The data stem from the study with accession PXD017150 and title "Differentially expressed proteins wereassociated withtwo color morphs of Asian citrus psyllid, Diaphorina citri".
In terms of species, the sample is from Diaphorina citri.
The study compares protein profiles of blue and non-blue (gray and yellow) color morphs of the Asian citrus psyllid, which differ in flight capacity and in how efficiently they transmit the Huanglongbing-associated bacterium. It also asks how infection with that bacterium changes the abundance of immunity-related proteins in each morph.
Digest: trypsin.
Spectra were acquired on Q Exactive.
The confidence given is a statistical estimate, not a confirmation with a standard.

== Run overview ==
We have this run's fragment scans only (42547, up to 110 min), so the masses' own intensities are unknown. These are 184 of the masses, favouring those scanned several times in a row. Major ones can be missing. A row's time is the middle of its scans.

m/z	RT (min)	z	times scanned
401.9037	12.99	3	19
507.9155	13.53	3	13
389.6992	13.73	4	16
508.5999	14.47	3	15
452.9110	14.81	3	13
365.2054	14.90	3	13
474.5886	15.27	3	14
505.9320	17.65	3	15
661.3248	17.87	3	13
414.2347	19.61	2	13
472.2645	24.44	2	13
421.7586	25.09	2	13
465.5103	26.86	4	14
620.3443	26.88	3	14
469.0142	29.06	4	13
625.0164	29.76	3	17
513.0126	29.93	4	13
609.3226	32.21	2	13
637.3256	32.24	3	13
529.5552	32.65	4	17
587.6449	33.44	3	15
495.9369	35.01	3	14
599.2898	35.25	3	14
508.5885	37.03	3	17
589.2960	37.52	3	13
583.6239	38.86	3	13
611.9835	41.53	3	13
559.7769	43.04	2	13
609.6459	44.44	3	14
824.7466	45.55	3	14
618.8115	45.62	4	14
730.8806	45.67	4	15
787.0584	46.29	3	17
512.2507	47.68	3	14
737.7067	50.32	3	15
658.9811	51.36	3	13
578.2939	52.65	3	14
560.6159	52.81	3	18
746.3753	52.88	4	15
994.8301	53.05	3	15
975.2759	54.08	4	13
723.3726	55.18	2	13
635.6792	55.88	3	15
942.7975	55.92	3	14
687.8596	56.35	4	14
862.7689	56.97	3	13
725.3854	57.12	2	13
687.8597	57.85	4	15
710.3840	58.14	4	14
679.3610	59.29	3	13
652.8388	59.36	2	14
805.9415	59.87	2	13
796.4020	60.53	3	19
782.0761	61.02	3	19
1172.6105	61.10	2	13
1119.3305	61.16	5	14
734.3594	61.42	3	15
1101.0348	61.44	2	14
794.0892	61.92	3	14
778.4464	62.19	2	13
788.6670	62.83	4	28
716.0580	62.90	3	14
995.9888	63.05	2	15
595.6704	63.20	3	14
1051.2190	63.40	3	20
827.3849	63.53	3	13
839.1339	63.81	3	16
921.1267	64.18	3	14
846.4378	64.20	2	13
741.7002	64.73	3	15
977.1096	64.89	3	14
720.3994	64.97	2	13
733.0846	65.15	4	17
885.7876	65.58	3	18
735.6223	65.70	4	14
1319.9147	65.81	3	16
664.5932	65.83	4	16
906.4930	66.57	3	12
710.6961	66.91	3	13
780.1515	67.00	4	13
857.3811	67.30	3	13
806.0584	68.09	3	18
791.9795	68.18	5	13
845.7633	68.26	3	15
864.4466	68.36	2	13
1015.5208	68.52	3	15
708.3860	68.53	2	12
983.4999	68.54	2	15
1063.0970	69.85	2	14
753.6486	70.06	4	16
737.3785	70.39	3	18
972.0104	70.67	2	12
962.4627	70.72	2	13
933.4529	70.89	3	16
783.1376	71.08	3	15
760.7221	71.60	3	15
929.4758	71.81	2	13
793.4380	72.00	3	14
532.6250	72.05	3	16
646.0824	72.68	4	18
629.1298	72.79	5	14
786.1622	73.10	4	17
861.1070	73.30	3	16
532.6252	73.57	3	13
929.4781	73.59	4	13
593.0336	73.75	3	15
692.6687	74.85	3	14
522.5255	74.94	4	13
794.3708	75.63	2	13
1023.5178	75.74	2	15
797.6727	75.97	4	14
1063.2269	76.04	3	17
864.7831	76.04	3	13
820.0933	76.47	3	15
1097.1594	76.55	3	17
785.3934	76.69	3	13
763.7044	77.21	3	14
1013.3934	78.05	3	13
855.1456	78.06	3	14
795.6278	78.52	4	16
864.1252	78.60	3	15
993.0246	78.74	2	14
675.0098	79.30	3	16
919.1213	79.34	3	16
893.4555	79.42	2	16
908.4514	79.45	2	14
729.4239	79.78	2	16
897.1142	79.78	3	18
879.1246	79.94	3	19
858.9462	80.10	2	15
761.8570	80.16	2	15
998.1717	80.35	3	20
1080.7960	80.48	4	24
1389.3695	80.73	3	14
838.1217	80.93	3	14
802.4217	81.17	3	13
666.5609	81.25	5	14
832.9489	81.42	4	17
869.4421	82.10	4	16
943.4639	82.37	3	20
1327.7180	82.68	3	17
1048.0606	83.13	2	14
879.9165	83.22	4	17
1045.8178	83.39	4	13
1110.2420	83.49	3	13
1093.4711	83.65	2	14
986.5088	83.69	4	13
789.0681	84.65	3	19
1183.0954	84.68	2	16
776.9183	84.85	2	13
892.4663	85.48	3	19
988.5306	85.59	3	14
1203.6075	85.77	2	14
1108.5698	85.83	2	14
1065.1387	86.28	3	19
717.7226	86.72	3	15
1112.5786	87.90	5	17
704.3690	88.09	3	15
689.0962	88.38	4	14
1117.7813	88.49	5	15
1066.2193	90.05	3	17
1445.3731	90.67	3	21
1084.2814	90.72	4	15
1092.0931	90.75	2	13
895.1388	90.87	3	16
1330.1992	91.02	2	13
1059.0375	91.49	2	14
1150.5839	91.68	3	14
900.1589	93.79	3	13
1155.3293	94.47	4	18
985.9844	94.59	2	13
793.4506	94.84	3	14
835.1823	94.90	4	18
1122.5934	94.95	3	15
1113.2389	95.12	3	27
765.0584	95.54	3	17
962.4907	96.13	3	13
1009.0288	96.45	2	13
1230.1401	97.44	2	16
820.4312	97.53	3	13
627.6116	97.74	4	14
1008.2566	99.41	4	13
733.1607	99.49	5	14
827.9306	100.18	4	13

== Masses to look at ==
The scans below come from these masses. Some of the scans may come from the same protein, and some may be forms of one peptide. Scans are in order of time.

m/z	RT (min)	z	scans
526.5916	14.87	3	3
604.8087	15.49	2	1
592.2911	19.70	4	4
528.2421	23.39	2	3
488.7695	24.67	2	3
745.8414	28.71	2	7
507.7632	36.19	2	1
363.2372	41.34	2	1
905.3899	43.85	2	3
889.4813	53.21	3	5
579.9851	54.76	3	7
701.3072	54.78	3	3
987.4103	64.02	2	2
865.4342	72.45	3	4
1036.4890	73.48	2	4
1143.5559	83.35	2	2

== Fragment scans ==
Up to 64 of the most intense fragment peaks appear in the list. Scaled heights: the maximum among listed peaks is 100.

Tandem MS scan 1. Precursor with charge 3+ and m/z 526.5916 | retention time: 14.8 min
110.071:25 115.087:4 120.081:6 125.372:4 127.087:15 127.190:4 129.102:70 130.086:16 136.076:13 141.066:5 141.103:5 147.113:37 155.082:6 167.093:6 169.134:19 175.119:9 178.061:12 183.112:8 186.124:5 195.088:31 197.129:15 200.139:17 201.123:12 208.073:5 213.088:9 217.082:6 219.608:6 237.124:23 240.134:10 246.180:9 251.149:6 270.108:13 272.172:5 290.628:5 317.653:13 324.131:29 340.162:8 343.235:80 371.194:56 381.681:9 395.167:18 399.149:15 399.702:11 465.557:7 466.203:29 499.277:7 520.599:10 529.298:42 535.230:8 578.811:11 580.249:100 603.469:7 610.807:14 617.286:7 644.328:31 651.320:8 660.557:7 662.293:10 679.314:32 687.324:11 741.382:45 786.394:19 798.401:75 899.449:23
Call: GHEAANVTGPDGEPVK
Assignment confidence: secure, 99%
Annotated peaks: y1 147.113 | y2 246.180 | y3 343.235 | y5 529.298 | y6 644.328 | y7 741.382 | y7++ 371.194 | y8 798.401 | y8++ 399.702 | y9 899.449 | b2 195.088 | b3 324.131 | b4 395.167 | b5 466.203 | b6 580.249 | b6++ 290.628 | b7 679.314 | b7++ 340.162 | y1-H2O 129.102 | y1-NH3 130.086 | b7-NH3 662.293 | b8-H2O++ 381.681 | a2 167.093 | a7 651.320 | int. GP-CO 127.087 | int. GP 155.082 | int. PV-CO 169.134 | int. VT-H2O 183.112 | int. PV 197.129 | int. VT 201.123 | int. PD 213.088 | int. GPD 270.108 | int. PDGE 399.149 | imm(H) 110.071

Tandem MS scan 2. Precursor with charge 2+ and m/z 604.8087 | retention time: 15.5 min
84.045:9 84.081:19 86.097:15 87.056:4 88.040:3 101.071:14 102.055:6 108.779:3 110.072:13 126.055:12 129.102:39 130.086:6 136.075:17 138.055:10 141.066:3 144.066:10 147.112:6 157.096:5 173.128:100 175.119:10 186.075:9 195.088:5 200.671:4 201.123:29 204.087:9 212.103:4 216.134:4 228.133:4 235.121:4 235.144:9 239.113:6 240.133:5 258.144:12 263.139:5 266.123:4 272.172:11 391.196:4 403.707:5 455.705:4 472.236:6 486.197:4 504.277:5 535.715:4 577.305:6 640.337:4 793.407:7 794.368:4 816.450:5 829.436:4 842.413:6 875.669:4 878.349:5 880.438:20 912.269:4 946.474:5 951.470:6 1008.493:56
Call: TVGASSTTISER
Assignment confidence: secure, 99%
Annotated peaks: y1 175.119 | y3 391.196 | y4 504.277 | y7 793.407 | y8 880.438 | y9 951.470 | y10 1008.493 | b2 201.123 | b3 258.144 | b3-H2O 240.133 | a2 173.128 | int. VG-CO 129.102 | int. VG 157.096 | int. VGA 228.133 | imm(E-H2O) 84.045 | imm(L/I) 86.097 | imm(E) 102.055

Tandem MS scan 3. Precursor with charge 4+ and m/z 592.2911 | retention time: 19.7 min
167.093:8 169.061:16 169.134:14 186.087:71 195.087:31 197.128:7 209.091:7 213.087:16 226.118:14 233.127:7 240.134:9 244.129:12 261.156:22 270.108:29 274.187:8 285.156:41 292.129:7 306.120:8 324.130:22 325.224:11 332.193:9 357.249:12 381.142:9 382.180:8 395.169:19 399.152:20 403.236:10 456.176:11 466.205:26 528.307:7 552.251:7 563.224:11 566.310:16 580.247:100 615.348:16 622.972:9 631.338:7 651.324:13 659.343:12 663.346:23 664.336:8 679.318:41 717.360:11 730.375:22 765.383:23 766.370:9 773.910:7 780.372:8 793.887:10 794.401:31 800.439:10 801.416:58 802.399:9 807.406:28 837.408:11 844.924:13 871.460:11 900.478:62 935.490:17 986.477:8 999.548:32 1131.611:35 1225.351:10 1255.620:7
Compared with scan 1, the neutral mass is about 788.38 Da heavier. Recurring here: scan 1's b2, b3, b4, b5, b6 and b7. Shifted by that mass, divided by the ion's charge: scan 1's y1 to 935.490 (y9 here), y3 to 1131.611 (y11 here), y7++ to 765.383 (y15++ here), y8++ to 793.887 (y16++ here).
Call: GHEAANVTGPDGEPVKGSPYAANK
Assignment confidence: secure, 99%
Annotated peaks: y2 261.156 | y3 332.193 | y4 403.236 | y6 663.346 | y8 807.406 | y9 935.490 | y11 1131.611 | y11++ 566.310 | y13++ 659.343 | y15++ 765.383 | y16++ 793.887 | b2 195.087 | b3 324.130 | b4 395.169 | b5 466.205 | b6 580.247 | b7 679.318 | b8 780.372 | y2-NH3 244.129 | b3-H2O 306.120 | b6-NH3 563.224 | a2 167.093 | a6 552.251 | a7 651.324 | int. PV-CO 169.134 | int. PV 197.128 | int. PD 213.087 | int. GPD 270.108 | int. PVK 325.224 | int. PDGE 399.152
Apparently also in the isolation window: GQVVADSGNPIK/2 at m/z 592.82, with b2 186.087 | b3 285.156 | y3 357.249 | y6 615.348 | y7 730.375 | y9 900.478 | y10 999.548

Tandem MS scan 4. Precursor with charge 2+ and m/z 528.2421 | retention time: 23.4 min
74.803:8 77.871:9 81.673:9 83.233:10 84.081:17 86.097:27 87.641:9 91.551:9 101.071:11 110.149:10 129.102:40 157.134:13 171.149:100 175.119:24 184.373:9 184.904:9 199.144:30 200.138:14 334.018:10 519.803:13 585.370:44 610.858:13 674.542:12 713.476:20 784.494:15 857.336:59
Call: VVGC(mmts)QQYGR
Assignment confidence: probable, 85%
Annotated peaks: y1 175.119 | y7 857.336 | b2 199.144 | a2 171.149 | imm(Q) 101.071

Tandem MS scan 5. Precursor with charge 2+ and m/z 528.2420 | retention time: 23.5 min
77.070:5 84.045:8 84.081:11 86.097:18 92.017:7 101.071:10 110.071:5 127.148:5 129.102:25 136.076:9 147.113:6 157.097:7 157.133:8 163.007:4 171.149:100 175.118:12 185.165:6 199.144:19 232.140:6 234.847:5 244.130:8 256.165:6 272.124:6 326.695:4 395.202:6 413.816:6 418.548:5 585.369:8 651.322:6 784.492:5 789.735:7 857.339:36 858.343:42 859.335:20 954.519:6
Same precursor as scan 4 and at about the same time. The peaks in common include scan 4's b2, y1 and y7.
Call: VVGC(mmts)QQYGR
Assignment confidence: secure, 99%
Annotated peaks: y1 175.118 | y2 232.140 | y3 395.202 | y5 651.322 | y7 857.339 | b2 199.144 | b3 256.165 | a2 171.149 | int. VG-CO 129.102 | int. VG 157.097 | imm(Q-NH3) 84.045 | imm(Q) 101.071 | imm(Y) 136.076

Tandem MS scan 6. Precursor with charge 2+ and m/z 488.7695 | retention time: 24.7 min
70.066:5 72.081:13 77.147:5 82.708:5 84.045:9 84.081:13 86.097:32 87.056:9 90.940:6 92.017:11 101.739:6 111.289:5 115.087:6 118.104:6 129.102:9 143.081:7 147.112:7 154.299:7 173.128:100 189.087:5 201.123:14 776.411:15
Call: not identified

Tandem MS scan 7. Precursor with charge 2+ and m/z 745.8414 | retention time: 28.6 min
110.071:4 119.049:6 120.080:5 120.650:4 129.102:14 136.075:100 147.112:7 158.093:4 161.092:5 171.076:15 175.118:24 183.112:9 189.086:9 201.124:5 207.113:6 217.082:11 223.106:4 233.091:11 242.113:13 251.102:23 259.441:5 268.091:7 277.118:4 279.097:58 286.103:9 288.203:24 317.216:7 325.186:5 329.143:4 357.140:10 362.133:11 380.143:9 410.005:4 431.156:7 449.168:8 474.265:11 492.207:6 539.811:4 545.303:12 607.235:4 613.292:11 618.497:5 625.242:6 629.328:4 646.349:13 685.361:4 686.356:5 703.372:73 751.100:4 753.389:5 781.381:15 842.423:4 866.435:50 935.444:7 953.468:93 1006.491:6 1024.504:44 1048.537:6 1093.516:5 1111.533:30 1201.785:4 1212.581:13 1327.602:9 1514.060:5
Call: YDTSASYGTAGELR
Assignment confidence: secure, 99%
Annotated peaks: y1 175.118 | y2 288.203 | y4 474.265 | y5 545.303 | y6 646.349 | y7 703.372 | y8 866.435 | y9 953.468 | y10 1024.504 | y11 1111.533 | y12 1212.581 | y13 1327.602 | b2 279.097 | b3 380.143 | b6 625.242 | y1-NH3 158.093 | y6-NH3 629.328 | y7-H2O 685.361 | y9-H2O 935.444 | y10-H2O 1006.491 | y11-H2O 1093.516 | b3-H2O 362.133 | b4-H2O 449.168 | b6-H2O 607.235 | a2 251.102 | int. TS-CO 161.092 | int. TS-H2O 171.076 | int. TS 189.086 | int. DT 217.082 | imm(Y) 136.075

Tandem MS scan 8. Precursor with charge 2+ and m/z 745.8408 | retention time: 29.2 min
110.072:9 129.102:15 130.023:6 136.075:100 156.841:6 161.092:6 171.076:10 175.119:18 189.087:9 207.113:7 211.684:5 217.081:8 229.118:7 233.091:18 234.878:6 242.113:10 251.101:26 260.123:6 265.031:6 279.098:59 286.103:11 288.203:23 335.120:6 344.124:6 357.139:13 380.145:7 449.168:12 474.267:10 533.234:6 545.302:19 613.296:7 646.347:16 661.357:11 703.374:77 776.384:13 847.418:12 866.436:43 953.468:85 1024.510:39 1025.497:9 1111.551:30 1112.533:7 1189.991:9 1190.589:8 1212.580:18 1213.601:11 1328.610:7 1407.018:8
The same precursor as scan 7. Recurring here: scan 7's y4, y5, y6, y7, y8, y9, y10 and y12.
Call: YDTSASYGTAGELR
Assignment confidence: secure, 99%
Annotated peaks: y1 175.119 | y2 288.203 | y4 474.267 | y5 545.302 | y6 646.347 | y7 703.374 | y8 866.436 | y9 953.468 | y10 1024.510 | y12 1212.580 | b2 279.098 | b3 380.145 | b4-H2O 449.168 | a2 251.101 | int. TS-CO 161.092 | int. TS-H2O 171.076 | int. TS 189.087 | int. DT 217.081 | int. TSA-H2O 242.113 | int. TSA 260.123 | imm(Y) 136.075

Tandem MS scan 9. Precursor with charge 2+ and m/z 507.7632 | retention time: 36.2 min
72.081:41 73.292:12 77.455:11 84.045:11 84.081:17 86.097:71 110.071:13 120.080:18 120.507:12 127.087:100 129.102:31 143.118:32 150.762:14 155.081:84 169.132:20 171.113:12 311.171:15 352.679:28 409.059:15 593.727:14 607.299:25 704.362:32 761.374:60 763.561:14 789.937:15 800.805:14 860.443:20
Call: GPVGPPFMGR
Assignment confidence: probable, 90%
Annotated peaks: y5 607.299 | y6++ 352.679 | y7 761.374 | y8 860.443 | b2 155.081 | b4 311.171 | a2 127.087 | imm(V) 72.081 | imm(F) 120.080

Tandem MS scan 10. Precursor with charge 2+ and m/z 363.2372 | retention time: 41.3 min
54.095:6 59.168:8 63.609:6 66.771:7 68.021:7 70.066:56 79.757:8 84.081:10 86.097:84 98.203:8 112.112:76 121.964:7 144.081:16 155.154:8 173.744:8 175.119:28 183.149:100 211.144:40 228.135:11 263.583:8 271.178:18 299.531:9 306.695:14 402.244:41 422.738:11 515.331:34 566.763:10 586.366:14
Call: IPGVALR
Assignment confidence: probable, 85%
Annotated peaks: y1 175.119 | y5 515.331 | y6++ 306.695 | b2 211.144 | y2-NH3 271.178 | a2 183.149 | int. GVA 228.135 | imm(P) 70.066 | imm(L/I) 86.097

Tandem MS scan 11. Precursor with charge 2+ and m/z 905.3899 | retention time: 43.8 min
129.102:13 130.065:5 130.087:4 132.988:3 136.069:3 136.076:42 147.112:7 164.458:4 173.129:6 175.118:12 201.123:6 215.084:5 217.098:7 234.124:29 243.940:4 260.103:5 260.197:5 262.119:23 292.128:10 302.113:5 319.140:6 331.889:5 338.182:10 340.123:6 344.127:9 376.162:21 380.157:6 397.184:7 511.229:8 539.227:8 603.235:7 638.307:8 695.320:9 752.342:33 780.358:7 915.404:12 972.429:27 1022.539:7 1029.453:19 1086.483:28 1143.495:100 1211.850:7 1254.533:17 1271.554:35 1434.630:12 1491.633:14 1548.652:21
Call: NFGGYQGGGGYGGGGWYR
Assignment confidence: secure, 99%
Annotated peaks: y1 175.118 | y2 338.182 | y5 638.307 | y6 695.320 | y7 752.342 | y8 915.404 | y9 972.429 | y10 1029.453 | y11 1086.483 | y12 1143.495 | y13 1271.554 | y14 1434.630 | y15 1491.633 | y16 1548.652 | b2 262.119 | b3 319.140 | b4 376.162 | b5 539.227 | y13-NH3 1254.533 | b3-NH3 302.113 | a2 234.124 | a5 511.229 | int. YQ 292.128 | imm(Y) 136.076

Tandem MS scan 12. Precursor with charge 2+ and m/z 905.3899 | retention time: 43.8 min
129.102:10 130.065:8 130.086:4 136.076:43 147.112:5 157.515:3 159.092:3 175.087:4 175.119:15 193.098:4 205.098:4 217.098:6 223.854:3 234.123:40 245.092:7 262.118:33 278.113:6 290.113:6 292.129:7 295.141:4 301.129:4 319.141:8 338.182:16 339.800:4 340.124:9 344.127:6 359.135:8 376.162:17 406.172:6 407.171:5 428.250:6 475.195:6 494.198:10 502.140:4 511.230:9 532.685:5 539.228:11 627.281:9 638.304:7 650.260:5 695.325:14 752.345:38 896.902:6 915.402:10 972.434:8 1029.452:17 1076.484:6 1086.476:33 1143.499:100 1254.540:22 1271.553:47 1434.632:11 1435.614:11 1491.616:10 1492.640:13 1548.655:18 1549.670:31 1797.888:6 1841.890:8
The same precursor as scan 11 and at about the same time. Shared peaks include that scan's y8, y9, y10, y11, y12, y13, y14 and y16.
Call: NFGGYQGGGGYGGGGWYR
Assignment confidence: secure, 99%
Annotated peaks: y1 175.119 | y2 338.182 | y5 638.304 | y6 695.325 | y7 752.345 | y8 915.402 | y9 972.434 | y10 1029.452 | y11 1086.476 | y12 1143.499 | y13 1271.553 | y14 1434.632 | y16 1548.655 | b2 262.118 | b3 319.141 | b4 376.162 | b5 539.228 | y13-NH3 1254.540 | b2-NH3 245.092 | b3-H2O 301.129 | b4-NH3 359.135 | b6-NH3 650.260 | a2 234.123 | a5 511.230 | int. FG 205.098 | int. GGY 278.113 | int. YQ 292.129 | int. GGYQ 406.172 | int. GWY 407.171 | imm(Y) 136.076 | imm(W) 159.092 | y16 13C 1549.670

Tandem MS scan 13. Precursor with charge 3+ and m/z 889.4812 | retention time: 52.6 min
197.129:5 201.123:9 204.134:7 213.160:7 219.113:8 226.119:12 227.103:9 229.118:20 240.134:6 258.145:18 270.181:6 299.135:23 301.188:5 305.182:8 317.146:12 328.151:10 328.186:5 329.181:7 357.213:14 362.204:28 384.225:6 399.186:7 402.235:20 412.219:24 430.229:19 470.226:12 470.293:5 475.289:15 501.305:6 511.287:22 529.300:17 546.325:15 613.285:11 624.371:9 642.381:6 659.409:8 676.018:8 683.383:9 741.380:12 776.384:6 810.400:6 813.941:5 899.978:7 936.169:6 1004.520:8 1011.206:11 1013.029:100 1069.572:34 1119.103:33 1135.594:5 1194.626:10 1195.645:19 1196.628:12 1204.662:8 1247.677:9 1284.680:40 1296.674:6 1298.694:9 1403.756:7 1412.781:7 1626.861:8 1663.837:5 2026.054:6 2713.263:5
Call: none found

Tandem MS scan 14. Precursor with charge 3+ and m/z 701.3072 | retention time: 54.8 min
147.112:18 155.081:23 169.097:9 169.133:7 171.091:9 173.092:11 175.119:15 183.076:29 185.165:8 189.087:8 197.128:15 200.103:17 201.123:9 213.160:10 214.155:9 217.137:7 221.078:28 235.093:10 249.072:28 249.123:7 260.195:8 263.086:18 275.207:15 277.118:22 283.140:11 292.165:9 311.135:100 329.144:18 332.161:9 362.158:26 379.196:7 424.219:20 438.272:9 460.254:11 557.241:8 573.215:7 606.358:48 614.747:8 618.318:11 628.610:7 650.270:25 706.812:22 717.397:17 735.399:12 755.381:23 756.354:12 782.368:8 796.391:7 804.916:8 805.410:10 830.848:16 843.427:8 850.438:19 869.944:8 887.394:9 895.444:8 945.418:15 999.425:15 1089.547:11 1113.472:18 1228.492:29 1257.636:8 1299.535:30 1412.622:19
Call: EAQLC(mmts)VLADNC(mmts)DEPAYKK
Assignment confidence: secure, 99%
Annotated peaks: y1 147.112 | y2 275.207 | y3 438.272 | y5 606.358 | y6 735.399 | y7 850.438 | y8 999.425 | y9 1113.472 | y9++ 557.241 | y10 1228.492 | y10++ 614.747 | y11 1299.535 | y11++ 650.270 | y12 1412.622 | y12++ 706.812 | y13++ 756.354 | y14++ 830.848 | y15++ 887.394 | b3 329.144 | y6-H2O 717.397 | b2-H2O 183.076 | b3-H2O 311.135 | b4-H2O 424.219 | b5-H2O 573.215 | a2 173.092 | int. PA 169.097 | int. VL-CO 185.165 | int. AQ 200.103 | int. VL 213.160 | int. C(mmts)V-CO 221.078 | int. LC(mmts)-CO 235.093 | int. C(mmts)V 249.072 | int. LC(mmts) 263.086 | int. YK 292.165 | int. PAY 332.161 | int. LC(mmts)V 362.158 | int. PAYK 460.254

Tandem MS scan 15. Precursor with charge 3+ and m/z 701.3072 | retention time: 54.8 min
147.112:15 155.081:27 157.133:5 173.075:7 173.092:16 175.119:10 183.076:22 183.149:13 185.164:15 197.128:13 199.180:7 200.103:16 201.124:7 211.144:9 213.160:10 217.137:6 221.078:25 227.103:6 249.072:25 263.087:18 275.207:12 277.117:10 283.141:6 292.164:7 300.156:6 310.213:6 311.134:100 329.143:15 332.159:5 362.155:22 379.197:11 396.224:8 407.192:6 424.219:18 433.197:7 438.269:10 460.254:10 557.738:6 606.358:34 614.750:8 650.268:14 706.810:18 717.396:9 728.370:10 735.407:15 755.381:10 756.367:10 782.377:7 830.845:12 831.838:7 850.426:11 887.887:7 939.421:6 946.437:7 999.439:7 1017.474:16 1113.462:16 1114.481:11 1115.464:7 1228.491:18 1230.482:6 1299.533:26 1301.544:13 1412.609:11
Same precursor as scan 14 and at about the same time. Shared peaks include scan 14's y9, y10, y10++, y11, y11++, y12, y12++ and y14++.
Call: EAQLC(mmts)VLADNC(mmts)DEPAYKK
Assignment confidence: secure, 99%
Annotated peaks: y1 147.112 | y2 275.207 | y3 438.269 | y5 606.358 | y6 735.407 | y7 850.426 | y9 1113.462 | y10 1228.491 | y10++ 614.750 | y11 1299.533 | y11++ 650.268 | y12 1412.609 | y12++ 706.810 | y14++ 830.845 | b3 329.143 | y6-H2O 717.396 | b2-H2O 183.076 | b3-H2O 311.134 | b4-H2O 424.219 | a2 173.092 | int. VL-CO 185.164 | int. AQ 200.103 | int. VL 213.160 | int. C(mmts)V-CO 221.078 | int. EP 227.103 | int. C(mmts)V 249.072 | int. LC(mmts) 263.087 | int. YK 292.164 | int. LAD 300.156 | int. PAY 332.159 | int. LC(mmts)V 362.155 | int. PAYK 460.254

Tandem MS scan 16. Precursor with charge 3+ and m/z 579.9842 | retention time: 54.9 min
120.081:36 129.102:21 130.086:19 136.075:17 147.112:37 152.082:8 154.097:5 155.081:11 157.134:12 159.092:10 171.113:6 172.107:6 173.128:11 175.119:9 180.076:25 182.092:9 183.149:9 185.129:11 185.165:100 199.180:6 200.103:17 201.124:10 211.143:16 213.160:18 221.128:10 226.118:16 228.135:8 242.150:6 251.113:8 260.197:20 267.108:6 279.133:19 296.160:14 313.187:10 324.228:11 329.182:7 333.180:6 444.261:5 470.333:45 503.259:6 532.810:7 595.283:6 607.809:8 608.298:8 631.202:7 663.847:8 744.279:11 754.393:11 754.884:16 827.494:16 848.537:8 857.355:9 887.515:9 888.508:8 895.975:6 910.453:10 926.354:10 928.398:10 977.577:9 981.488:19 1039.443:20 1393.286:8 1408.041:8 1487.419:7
Call: LVQALC(mmts)SEHQIPLIK
Assignment confidence: secure, 99%
Annotated peaks: y1 147.112 | y2 260.197 | y4 470.333 | y7 848.537 | y8 977.577 | y9++ 532.810 | y11++ 663.847 | b2 213.160 | y1-H2O 129.102 | y1-NH3 130.086 | y13-H2O++ 754.393 | y13-NH3++ 754.884 | a2 185.165 | int. QAL 313.187 | int. IPL 324.228

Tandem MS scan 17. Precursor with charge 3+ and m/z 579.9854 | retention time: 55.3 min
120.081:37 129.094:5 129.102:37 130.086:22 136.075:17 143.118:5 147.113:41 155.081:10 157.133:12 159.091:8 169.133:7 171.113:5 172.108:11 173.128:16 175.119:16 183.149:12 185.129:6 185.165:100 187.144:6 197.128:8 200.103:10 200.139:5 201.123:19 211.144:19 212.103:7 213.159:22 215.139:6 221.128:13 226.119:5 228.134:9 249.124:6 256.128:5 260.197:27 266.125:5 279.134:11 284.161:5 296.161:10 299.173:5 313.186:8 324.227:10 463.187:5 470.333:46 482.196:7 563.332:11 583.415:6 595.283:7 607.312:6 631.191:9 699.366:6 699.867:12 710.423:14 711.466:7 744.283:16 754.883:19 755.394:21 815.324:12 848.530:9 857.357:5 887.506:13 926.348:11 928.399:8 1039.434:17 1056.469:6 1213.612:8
Same precursor as scan 16 and at about the same time. The peaks in common include scan 16's b2, y1, y2, y4 and y7.
Call: LVQALC(mmts)SEHQIPLIK
Assignment confidence: secure, 99%
Annotated peaks: y1 147.113 | y2 260.197 | y3++ 187.144 | y4 470.333 | y5 583.415 | y6 711.466 | y7 848.530 | y10 1213.612 | y10++ 607.312 | y12++ 699.366 | b2 213.159 | y1-H2O 129.102 | y1-NH3 130.086 | y13-NH3++ 754.883 | a2 185.165 | int. VQA 299.173 | int. QAL 313.186 | int. IPL 324.227 | int. SEHQ 482.196

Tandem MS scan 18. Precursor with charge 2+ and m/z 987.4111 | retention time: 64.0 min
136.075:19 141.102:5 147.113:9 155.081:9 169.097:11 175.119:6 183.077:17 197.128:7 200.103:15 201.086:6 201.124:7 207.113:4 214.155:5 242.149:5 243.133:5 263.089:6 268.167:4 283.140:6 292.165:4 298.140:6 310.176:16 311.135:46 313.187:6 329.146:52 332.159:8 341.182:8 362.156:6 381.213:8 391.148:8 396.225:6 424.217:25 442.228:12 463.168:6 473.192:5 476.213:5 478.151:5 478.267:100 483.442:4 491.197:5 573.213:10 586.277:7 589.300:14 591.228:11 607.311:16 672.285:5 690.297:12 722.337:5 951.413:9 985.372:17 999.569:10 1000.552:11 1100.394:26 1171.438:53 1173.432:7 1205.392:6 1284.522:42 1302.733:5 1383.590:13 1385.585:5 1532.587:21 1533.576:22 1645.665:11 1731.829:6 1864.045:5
Against scan 14, this peptide measures about 128.09 Da lighter. Shared peaks include scan 14's b3 and y1. Moved by the same mass: scan 14's y3 to 310.176 (y2 here), y5 to 478.267 (y4 here), y6 to 607.311 (y5 here), y7 to 722.337 (y6 here), y9 to 985.372 (y8 here).
Call: EAQLC(mmts)VLADNC(mmts)DEPAYK
Assignment confidence: secure, 99%
Annotated peaks: y1 147.113 | y2 310.176 | y3 381.213 | y4 478.267 | y5 607.311 | y6 722.337 | y8 985.372 | y9 1100.394 | y10 1171.438 | y11 1284.522 | y12 1383.590 | y13 1532.587 | y14 1645.665 | b2 201.086 | b3 329.146 | b4 442.228 | b5 591.228 | b6 690.297 | y2-H2O 292.165 | y5-H2O 589.300 | b2-H2O 183.077 | b3-H2O 311.135 | b4-H2O 424.217 | b5-H2O 573.213 | b6-H2O 672.285 | int. PA-CO 141.102 | int. PA 169.097 | int. AQ 200.103 | int. QL-CO 214.155 | int. QL 242.149 | int. LC(mmts) 263.089 | int. EPA 298.140 | int. AQL 313.187 | int. PAY 332.159 | int. LC(mmts)V 362.156 | int. QLC(mmts) 391.148 | imm(Y) 136.075

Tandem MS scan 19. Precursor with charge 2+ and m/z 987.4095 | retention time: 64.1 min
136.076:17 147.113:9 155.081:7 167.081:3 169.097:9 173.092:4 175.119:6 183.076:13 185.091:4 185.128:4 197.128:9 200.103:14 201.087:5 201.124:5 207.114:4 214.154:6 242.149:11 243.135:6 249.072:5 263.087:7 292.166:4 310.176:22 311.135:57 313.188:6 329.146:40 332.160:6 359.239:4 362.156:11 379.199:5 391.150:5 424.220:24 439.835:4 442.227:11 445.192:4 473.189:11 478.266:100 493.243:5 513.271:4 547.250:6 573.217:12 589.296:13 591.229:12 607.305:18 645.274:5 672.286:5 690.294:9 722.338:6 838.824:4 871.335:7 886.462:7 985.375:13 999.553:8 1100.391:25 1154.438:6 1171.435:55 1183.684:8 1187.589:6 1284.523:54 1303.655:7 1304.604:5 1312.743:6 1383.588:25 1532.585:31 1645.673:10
The same precursor as scan 18 and at about the same time. The peaks in common include that scan's y6, y8, y9, y10, y11, y12, y13 and y14.
Call: EAQLC(mmts)VLADNC(mmts)DEPAYK
Assignment confidence: secure, 99%
Annotated peaks: y1 147.113 | y2 310.176 | y4 478.266 | y5 607.305 | y6 722.338 | y7 871.335 | y8 985.375 | y9 1100.391 | y10 1171.435 | y11 1284.523 | y12 1383.588 | y13 1532.585 | y14 1645.673 | b2 201.087 | b3 329.146 | b4 442.227 | b5 591.229 | b6 690.294 | y2-H2O 292.166 | y5-H2O 589.296 | b2-H2O 183.076 | b3-H2O 311.135 | b4-H2O 424.220 | b5-H2O 573.217 | b6-H2O 672.286 | a2 173.092 | int. PA 169.097 | int. LA 185.128 | int. AQ 200.103 | int. QL-CO 214.154 | int. QL 242.149 | int. C(mmts)V 249.072 | int. LC(mmts) 263.087 | int. AQL 313.188 | int. PAY 332.160 | int. LC(mmts)V 362.156 | int. QLC(mmts) 391.150 | imm(Y) 136.076

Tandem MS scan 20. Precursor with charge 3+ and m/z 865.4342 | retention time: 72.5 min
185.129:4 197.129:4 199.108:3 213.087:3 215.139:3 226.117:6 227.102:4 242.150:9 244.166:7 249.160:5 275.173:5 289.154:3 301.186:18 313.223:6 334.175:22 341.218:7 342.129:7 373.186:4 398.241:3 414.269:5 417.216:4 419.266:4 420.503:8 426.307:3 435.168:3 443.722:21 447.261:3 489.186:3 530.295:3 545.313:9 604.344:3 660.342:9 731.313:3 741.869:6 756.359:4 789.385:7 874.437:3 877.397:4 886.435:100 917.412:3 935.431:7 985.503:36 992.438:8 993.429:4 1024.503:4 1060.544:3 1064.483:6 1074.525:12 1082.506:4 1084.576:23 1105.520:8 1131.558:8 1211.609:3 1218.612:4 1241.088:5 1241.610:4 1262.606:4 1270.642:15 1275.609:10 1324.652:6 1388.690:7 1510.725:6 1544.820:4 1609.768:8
Call: no reliable match

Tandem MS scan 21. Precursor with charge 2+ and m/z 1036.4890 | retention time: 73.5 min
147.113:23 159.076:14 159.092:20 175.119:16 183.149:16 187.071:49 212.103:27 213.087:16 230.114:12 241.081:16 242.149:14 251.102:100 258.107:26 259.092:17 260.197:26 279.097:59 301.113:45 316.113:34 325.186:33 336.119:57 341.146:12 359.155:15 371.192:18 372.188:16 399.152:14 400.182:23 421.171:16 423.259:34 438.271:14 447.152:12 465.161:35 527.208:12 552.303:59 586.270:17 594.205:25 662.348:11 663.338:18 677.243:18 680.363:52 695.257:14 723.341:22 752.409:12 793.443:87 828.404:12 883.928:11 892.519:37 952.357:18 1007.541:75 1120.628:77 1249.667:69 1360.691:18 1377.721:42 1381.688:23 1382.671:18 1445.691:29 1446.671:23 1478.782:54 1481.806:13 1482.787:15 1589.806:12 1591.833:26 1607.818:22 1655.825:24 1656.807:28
Call: DYGEETQELDVLQEYIK
Assignment confidence: secure, 99%
Annotated peaks: y1 147.113 | y2 260.197 | y3 423.259 | y4 552.303 | y5 680.363 | y6 793.443 | y7 892.519 | y8 1007.541 | y9 1120.628 | y10 1249.667 | y11 1377.721 | y12 1478.782 | y13 1607.818 | b2 279.097 | b3 336.119 | b4 465.161 | b5 594.205 | b6 695.257 | b8 952.357 | y5-H2O 662.348 | y5-NH3 663.338 | y11-NH3 1360.691 | y13-H2O 1589.806 | b4-H2O 447.152 | b6-H2O 677.243 | a2 251.102 | int. GE-CO 159.076 | int. GE 187.071 | int. TQ-H2O 212.103 | int. TQ 230.114 | int. EE-H2O 241.081 | int. LQ 242.149 | int. QE 258.107 | int. EE 259.092 | int. GEE 316.113 | int. ETQ-H2O 341.146 | int. ETQ 359.155 | int. QEL 371.192 | int. QEY 421.171

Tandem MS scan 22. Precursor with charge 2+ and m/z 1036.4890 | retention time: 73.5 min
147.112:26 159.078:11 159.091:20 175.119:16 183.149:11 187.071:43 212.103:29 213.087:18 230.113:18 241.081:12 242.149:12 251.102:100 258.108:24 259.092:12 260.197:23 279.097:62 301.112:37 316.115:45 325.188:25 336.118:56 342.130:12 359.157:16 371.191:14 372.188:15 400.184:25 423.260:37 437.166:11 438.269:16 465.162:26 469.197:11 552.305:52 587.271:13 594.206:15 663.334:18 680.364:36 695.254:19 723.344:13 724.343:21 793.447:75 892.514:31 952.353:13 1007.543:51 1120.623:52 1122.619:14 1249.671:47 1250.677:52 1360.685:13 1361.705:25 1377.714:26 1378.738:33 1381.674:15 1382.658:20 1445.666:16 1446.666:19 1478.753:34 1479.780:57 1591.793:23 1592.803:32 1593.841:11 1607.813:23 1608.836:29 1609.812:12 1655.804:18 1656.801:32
Same precursor as scan 21 and at about the same time. Shared peaks include scan 21's y5, y6, y7, y8, y9, y10, y11 and y13.
Call: DYGEETQELDVLQEYIK
Assignment confidence: secure, 99%
Annotated peaks: y1 147.112 | y2 260.197 | y3 423.260 | y4 552.305 | y5 680.364 | y6 793.447 | y7 892.514 | y8 1007.543 | y9 1120.623 | y10 1249.671 | y11 1377.714 | y13 1607.813 | b2 279.097 | b3 336.118 | b4 465.162 | b5 594.206 | b6 695.254 | b8 952.353 | y5-NH3 663.334 | y11-NH3 1360.685 | a2 251.102 | a4 437.166 | int. GE-CO 159.078 | int. GE 187.071 | int. TQ-H2O 212.103 | int. TQ 230.113 | int. EE-H2O 241.081 | int. LQ 242.149 | int. QE 258.108 | int. EE 259.092 | int. GEE 316.115 | int. ETQ 359.157 | int. QEL 371.191 | y10 13C 1250.677

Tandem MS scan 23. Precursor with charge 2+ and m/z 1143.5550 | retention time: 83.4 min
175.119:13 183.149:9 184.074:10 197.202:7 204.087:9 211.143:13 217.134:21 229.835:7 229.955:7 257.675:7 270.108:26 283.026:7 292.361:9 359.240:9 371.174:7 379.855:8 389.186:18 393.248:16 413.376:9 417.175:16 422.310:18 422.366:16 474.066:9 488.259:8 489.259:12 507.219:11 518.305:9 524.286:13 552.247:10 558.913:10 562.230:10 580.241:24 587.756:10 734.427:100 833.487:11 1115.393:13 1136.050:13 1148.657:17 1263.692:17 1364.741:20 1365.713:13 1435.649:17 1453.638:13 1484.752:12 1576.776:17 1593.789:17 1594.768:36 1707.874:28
Call: no peptide assigned

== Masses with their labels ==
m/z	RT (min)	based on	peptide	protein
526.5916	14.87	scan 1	GHEAANVTGPDGEPVK	Uncharacterized protein LOC103519345 (A0A1S3DIU9)
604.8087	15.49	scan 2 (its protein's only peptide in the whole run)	TVGASSTTISER	Uncharacterized protein LOC103512695 (A0A3Q0J0C2) (rests on one peptide)
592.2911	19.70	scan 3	GHEAANVTGPDGEPVKGSPYAANK	Uncharacterized protein LOC103519345 (A0A1S3DIU9)
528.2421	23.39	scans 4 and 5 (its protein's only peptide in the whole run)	VVGC(mmts)QQYGR	Uncharacterized protein LOC108252542 (A0A1S4ED86) (rests on one peptide)
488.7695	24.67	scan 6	unknown	-
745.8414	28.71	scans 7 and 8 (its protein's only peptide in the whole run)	YDTSASYGTAGELR	Uncharacterized protein LOC103523210 (A0A1S3DR14) (rests on one peptide)
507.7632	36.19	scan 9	GPVGPPFMGR	Uncharacterized protein LOC103519345 (A0A1S3DIU9)
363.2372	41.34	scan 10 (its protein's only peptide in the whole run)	IPGVALR	LOW QUALITY PROTEIN: uncharacterized protein LOC103506874 (A0A3Q0IN39) (rests on one peptide)
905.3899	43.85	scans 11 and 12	NFGGYQGGGGYGGGGWYR	Uncharacterized protein LOC103519345 (A0A1S3DIU9)
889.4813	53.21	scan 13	unknown	-
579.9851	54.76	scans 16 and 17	LVQALC(mmts)SEHQIPLIK	40S ribosomal protein S12 (Q0PXZ6)
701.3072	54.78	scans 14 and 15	EAQLC(mmts)VLADNC(mmts)DEPAYKK	40S ribosomal protein S12 (Q0PXZ6)
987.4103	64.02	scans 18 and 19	EAQLC(mmts)VLADNC(mmts)DEPAYK	40S ribosomal protein S12 (Q0PXZ6)
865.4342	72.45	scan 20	unknown	-
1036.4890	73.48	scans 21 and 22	DYGEETQELDVLQEYIK	40S ribosomal protein S12 (Q0PXZ6)
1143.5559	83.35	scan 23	unknown	-

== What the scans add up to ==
- Scans 1, 3, 9, 11 and 12: 4 peptides of Uncharacterized protein LOC103519345 (LOC103519345, A0A1S3DIU9). These scans cover residues 93-116, 119-136 and 161-170 of its 355 residues.
- Scans 14, 15, 16, 17, 18, 19, 21 and 22: 4 peptides of 40S ribosomal protein S12 (LOC103511878, Q0PXZ6). These scans cover residues 51-83 and 118-134 of its 140 residues.